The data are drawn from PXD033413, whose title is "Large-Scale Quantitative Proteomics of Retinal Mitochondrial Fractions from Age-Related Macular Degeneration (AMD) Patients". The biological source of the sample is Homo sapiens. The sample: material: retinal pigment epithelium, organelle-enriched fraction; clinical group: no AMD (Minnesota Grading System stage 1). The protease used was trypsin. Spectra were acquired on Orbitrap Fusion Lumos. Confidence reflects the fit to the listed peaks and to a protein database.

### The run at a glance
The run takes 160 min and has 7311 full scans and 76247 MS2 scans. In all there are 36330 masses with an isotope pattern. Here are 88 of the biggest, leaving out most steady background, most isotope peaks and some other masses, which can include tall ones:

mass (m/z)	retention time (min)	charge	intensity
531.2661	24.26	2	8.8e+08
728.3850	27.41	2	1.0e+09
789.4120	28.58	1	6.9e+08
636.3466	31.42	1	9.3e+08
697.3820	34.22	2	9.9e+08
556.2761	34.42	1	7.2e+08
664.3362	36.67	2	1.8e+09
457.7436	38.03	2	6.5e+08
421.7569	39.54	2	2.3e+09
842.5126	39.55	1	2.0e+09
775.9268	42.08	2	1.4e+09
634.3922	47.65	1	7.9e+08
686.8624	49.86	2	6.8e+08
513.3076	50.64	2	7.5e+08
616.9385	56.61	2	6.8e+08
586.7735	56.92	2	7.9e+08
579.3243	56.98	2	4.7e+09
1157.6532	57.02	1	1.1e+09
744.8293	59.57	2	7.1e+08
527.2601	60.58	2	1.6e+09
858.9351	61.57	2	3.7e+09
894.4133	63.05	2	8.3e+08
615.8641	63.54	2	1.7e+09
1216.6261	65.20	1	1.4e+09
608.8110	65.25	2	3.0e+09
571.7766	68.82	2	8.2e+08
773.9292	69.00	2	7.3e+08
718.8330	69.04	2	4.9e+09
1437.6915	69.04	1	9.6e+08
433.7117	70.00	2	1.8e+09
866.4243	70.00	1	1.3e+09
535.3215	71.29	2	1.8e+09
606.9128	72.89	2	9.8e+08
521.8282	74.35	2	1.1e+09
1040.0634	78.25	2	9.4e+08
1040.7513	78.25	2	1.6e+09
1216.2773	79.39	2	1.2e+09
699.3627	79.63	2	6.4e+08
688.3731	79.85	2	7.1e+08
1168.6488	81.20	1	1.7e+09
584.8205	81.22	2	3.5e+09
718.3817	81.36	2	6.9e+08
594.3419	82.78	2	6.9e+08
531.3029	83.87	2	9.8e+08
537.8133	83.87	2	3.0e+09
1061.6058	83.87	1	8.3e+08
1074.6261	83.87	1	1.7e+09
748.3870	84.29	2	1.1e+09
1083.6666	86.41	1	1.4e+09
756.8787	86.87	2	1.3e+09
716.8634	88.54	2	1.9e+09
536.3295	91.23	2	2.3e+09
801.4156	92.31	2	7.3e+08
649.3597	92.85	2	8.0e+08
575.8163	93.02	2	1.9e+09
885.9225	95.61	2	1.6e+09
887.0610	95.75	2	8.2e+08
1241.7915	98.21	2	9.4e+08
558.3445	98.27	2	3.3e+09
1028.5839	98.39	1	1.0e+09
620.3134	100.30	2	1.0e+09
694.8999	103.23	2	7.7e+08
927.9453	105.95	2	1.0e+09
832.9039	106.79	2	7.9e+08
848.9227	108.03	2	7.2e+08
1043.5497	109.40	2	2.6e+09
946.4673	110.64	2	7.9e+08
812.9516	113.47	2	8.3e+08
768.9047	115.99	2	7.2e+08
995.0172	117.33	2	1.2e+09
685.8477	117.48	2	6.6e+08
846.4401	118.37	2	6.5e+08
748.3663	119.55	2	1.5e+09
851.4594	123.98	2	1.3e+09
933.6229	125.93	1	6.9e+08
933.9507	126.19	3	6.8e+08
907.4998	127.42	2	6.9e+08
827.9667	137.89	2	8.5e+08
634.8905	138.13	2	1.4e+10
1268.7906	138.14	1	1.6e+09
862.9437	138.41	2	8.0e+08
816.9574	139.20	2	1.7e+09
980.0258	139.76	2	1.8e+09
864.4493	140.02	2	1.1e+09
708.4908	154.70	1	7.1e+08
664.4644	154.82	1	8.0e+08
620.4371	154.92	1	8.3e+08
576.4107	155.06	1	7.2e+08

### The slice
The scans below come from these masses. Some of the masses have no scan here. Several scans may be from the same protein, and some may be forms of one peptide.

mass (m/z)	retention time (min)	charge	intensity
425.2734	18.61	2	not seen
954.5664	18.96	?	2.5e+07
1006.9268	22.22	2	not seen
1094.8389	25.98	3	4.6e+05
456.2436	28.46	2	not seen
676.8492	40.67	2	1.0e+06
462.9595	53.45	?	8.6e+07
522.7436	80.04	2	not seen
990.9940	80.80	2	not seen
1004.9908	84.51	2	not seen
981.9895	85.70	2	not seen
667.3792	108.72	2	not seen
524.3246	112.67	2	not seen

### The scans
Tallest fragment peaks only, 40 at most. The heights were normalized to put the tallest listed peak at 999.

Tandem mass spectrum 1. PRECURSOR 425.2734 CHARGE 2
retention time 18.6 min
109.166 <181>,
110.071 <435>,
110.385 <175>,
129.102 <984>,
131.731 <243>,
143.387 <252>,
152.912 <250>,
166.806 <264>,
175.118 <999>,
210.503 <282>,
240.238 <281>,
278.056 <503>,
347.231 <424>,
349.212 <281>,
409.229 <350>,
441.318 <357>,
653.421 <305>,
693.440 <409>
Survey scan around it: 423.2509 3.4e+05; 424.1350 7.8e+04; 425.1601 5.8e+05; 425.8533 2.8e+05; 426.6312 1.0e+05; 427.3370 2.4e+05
Annotation: y1 +R (175.118)
Proposed peptide: KPPRPVR
Assignment confidence: toss-up, 60%
Source protein: Inter-alpha-trypsin inhibitor heavy chain H4 (ITIH4, Q14624), if the peptide is right

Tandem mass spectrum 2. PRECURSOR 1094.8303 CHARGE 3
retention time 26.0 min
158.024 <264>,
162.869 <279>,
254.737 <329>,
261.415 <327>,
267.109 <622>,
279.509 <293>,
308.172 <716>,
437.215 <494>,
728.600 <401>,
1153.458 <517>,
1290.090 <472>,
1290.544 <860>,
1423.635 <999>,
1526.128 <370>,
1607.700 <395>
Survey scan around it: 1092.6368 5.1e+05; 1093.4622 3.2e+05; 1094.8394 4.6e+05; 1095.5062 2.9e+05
Annotation: y11 (1153.458) | y24++ (1290.090) | y27++ +PVA (1423.635) | b3 +VAH (308.172) | b4 +E (437.215) | int. HE (267.109)
Proposed peptide: VAHEPVAPPEDKESESEAKVDGETASDSESR
Assignment confidence: toss-up, 60%
Source protein: Phosphatidate cytidylyltransferase 2 (CDS2, O95674), if the peptide is right

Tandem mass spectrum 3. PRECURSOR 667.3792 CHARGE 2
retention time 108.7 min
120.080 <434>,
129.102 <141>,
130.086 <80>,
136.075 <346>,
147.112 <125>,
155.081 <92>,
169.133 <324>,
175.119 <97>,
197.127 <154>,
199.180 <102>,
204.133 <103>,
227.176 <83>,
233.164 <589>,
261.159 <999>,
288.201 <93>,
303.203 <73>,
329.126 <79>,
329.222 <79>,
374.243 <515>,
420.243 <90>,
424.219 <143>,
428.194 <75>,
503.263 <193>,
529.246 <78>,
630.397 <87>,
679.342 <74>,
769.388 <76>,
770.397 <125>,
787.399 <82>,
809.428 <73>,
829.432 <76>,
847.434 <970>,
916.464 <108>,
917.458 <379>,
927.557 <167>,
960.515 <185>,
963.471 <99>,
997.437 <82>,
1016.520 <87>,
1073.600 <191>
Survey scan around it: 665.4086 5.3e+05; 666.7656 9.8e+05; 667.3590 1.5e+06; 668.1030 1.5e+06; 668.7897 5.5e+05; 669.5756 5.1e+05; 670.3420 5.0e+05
Annotation: y1 +K (147.112) | y4 +TAT (420.243) | y6 +C[+57.0215]V (679.342) | y8 +PA (847.434) | y8++ (424.219) | y9 +L (960.515) | y10 +L (1073.600) | b2 +FL (261.159) | b3 +L (374.243) | y1-H2O (129.102) | y1-NH3 (130.086) | a2 (233.164) | int. LL-CO (199.180) | int. LL (227.176) | int. PAC[+57.0215] (329.126) | int. PAC[+57.0215]V (428.194) | int. PAC[+57.0215]VT (529.246) | imm F (120.080)
Proposed peptide: FLLLPAC[+57.0215]VTATK
Assignment confidence: near certain, 99%
Source protein: GATOR1 complex protein DEPDC5 (DEPDC5, O75140)

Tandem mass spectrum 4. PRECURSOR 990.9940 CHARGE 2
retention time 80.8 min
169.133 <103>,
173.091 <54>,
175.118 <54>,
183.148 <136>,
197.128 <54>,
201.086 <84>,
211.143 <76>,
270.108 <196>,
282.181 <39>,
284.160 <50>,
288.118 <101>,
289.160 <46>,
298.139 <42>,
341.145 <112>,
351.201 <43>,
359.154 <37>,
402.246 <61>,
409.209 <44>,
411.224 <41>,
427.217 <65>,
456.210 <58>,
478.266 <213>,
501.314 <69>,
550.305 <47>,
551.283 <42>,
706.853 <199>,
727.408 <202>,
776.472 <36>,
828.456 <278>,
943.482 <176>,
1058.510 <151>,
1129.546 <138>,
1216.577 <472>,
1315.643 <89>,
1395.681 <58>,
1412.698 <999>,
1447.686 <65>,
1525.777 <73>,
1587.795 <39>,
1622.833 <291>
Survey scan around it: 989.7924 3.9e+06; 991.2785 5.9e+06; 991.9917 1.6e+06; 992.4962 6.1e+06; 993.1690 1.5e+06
Annotation: y1 +R (175.118) | y2 +N (289.160) | y3 +L (402.246) | y4 +V (501.314) | y6 +PE (727.408) | y7 +T (828.456) | y8 +D (943.482) | y9 +D (1058.510) | y10 +A (1129.546) | y11 +S (1216.577) | y12 +V (1315.643) | y13 +P (1412.698) | y13++ (706.853) | y14 +L (1525.777) | y15 +P (1622.833) | b2 +AE (201.086) | b3 +S (288.118) | b4 +A (359.154) | b5 +P (456.210) | y13-NH3 (1395.681) | b3-H2O (270.108) | b4-H2O (341.145) | b6-H2O (551.283) | a2 (173.091) | int. PV-CO (169.133) | int. PL-CO (183.148) | int. PV (197.128) | int. PL (211.143) | int. APL (282.181) | int. PVS (284.160) | int. TPEV (427.217)
Proposed peptide: AESAPLPVSADDTPEVLNR
Assignment confidence: near certain, 99%
Source protein: Phosphatidate cytidylyltransferase 2 (CDS2, O95674)

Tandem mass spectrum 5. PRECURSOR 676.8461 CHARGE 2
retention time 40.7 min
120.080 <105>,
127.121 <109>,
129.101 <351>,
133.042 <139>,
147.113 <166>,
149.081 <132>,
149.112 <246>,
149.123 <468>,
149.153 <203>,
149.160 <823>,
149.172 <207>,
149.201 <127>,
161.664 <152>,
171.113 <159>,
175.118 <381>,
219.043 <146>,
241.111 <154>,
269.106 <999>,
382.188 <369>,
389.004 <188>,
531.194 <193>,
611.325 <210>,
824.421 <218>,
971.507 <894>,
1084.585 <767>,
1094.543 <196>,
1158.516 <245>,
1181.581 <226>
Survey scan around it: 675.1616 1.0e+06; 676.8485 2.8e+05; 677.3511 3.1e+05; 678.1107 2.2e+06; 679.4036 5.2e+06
Annotation: y1 +R (175.118) | y8 (971.507) | y9 +L (1084.585) | y10++ +H (611.325) | b2 +MH (269.106) | b3 +L (382.188) | a2 (241.111) | imm F (120.080)
Proposed peptide: MHLFQEAIAHR
Assignment confidence: very likely, 90%
Source protein: GATOR1 complex protein DEPDC5 (DEPDC5, O75140)

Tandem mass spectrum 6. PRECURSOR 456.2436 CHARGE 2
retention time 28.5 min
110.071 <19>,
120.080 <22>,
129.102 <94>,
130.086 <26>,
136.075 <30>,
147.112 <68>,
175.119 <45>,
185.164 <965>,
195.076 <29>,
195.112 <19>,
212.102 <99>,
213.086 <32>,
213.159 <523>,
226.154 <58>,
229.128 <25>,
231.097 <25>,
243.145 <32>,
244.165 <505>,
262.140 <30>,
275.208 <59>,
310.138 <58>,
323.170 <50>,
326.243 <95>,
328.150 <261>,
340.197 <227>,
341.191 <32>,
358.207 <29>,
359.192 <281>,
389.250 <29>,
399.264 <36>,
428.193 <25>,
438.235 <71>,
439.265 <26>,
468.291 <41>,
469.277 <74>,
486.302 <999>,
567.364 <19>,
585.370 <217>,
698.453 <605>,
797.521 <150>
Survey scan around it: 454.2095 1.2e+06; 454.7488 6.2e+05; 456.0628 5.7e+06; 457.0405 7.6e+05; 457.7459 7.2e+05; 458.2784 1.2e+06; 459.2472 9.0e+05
Annotation: y1 +K (147.112) | y2 +P (244.165) | y3 +D (359.192) | b2 +TE (231.097) | b3 +P (328.150) | y1-H2O (129.102) | y1-NH3 (130.086) | y2-H2O (226.154) | b2-H2O (213.086) | b3-H2O (310.138) | b4-H2O (438.235)
Proposed peptide: TEPKPDPK
Assignment confidence: very likely, 95%
Source protein: Cytoskeleton-associated protein 5 (CKAP5, Q14008)

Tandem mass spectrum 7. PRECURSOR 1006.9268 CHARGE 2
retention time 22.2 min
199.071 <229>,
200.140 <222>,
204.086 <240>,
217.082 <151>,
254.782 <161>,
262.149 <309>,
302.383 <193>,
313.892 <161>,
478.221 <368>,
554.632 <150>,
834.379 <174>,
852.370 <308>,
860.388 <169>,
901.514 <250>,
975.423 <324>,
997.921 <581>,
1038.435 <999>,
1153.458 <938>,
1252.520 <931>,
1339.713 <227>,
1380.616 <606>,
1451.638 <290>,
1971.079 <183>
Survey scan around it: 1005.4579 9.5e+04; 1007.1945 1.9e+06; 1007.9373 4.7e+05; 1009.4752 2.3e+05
Annotation: y2 +SR (262.149) | y4 +SE (478.221) | y8 (852.370) | y10 +GE (1038.435) | y11 +D (1153.458) | y12 +V (1252.520) | y13 +K (1380.616) | y14 +A (1451.638) | y16++ +SE (834.379) | b2 +ES (217.082) | b8 (860.388) | b9 +D (975.423) | b2-H2O (199.071) | precursor-H2O++ (997.921) | int. AK (200.140)
Proposed peptide: ESESEAKVDGETASDSESR
Assignment confidence: near certain, 99%
Source protein: Phosphatidate cytidylyltransferase 2 (CDS2, O95674)

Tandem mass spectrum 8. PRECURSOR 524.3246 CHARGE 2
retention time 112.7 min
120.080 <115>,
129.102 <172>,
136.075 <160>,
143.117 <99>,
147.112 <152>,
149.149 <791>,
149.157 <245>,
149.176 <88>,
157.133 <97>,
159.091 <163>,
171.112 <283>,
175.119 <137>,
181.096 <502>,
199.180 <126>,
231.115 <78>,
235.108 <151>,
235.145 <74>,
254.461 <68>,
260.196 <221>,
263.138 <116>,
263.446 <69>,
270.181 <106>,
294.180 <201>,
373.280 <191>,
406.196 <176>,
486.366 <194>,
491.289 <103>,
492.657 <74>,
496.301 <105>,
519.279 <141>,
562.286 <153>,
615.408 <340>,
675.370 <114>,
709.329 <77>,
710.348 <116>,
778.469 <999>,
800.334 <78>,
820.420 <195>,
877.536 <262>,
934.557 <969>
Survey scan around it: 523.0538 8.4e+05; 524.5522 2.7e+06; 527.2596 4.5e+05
Annotation: y1 +K (147.112) | y2 +L (260.196) | y3 +L (373.280) | y4 +L (486.366) | y5 +E (615.408) | y6 +Y (778.469) | y7 +V (877.536) | y8 +G (934.557) | b2 +LG (171.112) | b3 +V (270.181) | b5 +YE (562.286) | b6 +L (675.370) | y1-H2O (129.102) | a2 (143.117) | int. VY-CO (235.145) | int. VY (263.138) | int. YEL (406.196) | int. YELL (519.279) | imm Y (136.075)
Proposed peptide: LGVYELLLK
Assignment confidence: near certain, 99%
Source protein: Inter-alpha-trypsin inhibitor heavy chain H4 (ITIH4, Q14624)

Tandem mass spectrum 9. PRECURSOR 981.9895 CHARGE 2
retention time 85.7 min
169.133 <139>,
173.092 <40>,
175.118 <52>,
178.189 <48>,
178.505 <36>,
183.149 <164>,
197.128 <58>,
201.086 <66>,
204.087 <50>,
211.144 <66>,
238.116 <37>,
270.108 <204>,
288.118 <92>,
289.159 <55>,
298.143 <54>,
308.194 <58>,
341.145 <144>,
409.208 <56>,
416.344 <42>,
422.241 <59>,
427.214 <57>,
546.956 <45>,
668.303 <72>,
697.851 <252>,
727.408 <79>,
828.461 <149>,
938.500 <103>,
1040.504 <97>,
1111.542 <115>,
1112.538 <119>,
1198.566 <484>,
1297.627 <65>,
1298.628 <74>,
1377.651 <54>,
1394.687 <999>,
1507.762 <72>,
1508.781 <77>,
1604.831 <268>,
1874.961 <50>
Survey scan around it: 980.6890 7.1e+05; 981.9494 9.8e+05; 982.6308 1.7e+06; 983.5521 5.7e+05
Annotation: y1 +R (175.118) | y2 +N (289.159) | y6 (727.408) | y7 +T (828.461) | y9 +D[-18.0106]D (1040.504) | y10 +A (1111.542) | y11 +S (1198.566) | y12 +V (1297.627) | y13 +P (1394.687) | y13++ (697.851) | y14 +L (1507.762) | y15 +P (1604.831) | b2 +AE (201.086) | b3 +S (288.118) | y13-NH3 (1377.651) | b3-H2O (270.108) | b4-H2O (341.145) | a2 (173.092) | int. PV-CO (169.133) | int. PL-CO (183.149) | int. PV (197.128) | int. PL (211.144) | int. PLP (308.194) | int. TPEV (427.214) | y10 iso1 (1112.538) | y12 iso1 (1298.628)
Proposed peptide: AESAPLPVSAD[-18.0106]DTPEVLNR
Assignment confidence: toss-up, 45%
Other candidates: AESAPLPVSADD[-18.0106]TPEVLNR - toss-up, 45%
Same sequence; the site is what is uncertain.
Source protein: Phosphatidate cytidylyltransferase 2 (CDS2, O95674)

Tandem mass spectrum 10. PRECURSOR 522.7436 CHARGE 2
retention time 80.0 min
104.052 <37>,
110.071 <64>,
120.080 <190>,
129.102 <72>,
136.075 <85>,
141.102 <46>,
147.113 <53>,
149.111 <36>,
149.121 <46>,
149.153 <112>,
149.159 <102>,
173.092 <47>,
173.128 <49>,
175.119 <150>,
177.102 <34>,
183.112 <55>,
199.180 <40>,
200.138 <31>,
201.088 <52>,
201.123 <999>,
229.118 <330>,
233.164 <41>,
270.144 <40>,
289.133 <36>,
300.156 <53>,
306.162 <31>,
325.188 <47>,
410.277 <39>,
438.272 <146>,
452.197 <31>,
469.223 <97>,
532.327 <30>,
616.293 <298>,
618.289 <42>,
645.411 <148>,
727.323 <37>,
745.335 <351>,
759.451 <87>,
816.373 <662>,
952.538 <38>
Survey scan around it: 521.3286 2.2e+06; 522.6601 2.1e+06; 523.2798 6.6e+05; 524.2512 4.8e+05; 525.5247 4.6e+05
Annotation: y1 +R (175.119) | y2 +M (306.162) | y3 +Y (469.223) | y4 +F (616.293) | y5 +E (745.335) | y6 +A (816.373) | b2 +DL (229.118) | b3 +A (300.156) | y2-NH3 (289.133) | y3-NH3 (452.197) | y5-H2O (727.323) | a2 (201.123) | int. AE-CO (173.092) | int. AE (201.088) | imm M (104.052) | imm F (120.080) | imm Y (136.075)
Proposed peptide: DLAEFYMR
Assignment confidence: near certain, 99%
Source protein: Trafficking protein particle complex subunit 10 (TRAPPC10, P48553)

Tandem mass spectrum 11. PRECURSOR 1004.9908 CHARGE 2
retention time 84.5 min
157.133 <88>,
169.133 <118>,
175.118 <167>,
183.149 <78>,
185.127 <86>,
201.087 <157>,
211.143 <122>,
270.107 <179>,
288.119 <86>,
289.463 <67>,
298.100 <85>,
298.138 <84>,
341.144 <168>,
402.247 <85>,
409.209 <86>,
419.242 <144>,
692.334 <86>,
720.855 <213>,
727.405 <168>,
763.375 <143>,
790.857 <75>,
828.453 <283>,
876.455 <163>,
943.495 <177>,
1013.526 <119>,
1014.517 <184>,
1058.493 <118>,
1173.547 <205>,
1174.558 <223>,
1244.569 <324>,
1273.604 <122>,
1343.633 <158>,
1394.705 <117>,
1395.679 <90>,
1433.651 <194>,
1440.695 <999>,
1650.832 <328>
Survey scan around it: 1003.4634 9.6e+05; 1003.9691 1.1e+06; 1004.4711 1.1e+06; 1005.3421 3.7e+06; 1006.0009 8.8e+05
Compared with scan 4, this peptide measures about 27.99 Da heavier. The peaks in common include scan 4's b2, b3, y1, y3, y6, y7, y8 and y9. Moved by the same mass, divided by the ion's charge: that scan's y11 to 1244.569, y12 to 1343.633, y13 to 1440.695, y13++ to 720.855, y15 to 1650.832.
Annotation: y1 +R (175.118) | y3 +LN (402.247) | y6 +PEV (727.405) | y7 +T (828.453) | y8 +D (943.495) | y9 +D (1058.493) | y11 +S[+27.9949]A (1244.569) | y12 +V (1343.633) | y13 +P (1440.695) | y13++ (720.855) | y15 +PL (1650.832) | b2 +AE (201.087) | b3 +S (288.119) | b3-H2O (270.107) | b4-H2O (341.144) | int. PL-CO (183.149) | int. PL (211.143)
Proposed peptide: AESAPLPVS[+27.9949]ADDTPEVLNR
Assignment confidence: very likely, 85%
Source protein: Phosphatidate cytidylyltransferase 2 (CDS2, O95674)

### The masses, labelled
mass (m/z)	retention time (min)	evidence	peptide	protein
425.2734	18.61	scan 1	KPPRPVR (uncertain)	ITIH4, if the peptide is right
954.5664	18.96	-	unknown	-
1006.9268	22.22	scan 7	ESESEAKVDGETASDSESR	CDS2
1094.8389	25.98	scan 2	VAHEPVAPPEDKESESEAKVDGETASDSESR (uncertain)	CDS2, if the peptide is right
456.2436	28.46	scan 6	TEPKPDPK	CKAP5
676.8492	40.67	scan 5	MHLFQEAIAHR	DEPDC5
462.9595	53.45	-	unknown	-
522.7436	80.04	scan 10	DLAEFYMR	TRAPPC10
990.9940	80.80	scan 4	AESAPLPVSADDTPEVLNR	CDS2
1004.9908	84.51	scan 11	AESAPLPVS[+27.9949]ADDTPEVLNR	CDS2
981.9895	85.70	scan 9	AESAPLPVSAD[-18.0106]DTPEVLNR (site uncertain)	CDS2
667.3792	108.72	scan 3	FLLLPAC[+57.0215]VTATK	DEPDC5
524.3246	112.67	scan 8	LGVYELLLK	ITIH4

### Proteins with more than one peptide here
- Scans 3 and 5: 2 peptides of GATOR1 complex protein DEPDC5 (DEPDC5, O75140). These scans cover residues 946-957 and 1469-1479 of its 1603 residues.
- Scans 4, 7, 9 and 11: 2 peptides of Phosphatidate cytidylyltransferase 2 (CDS2, O95674). These scans cover residues 20-57 of its 445 residues. Scan 2 may belong here too.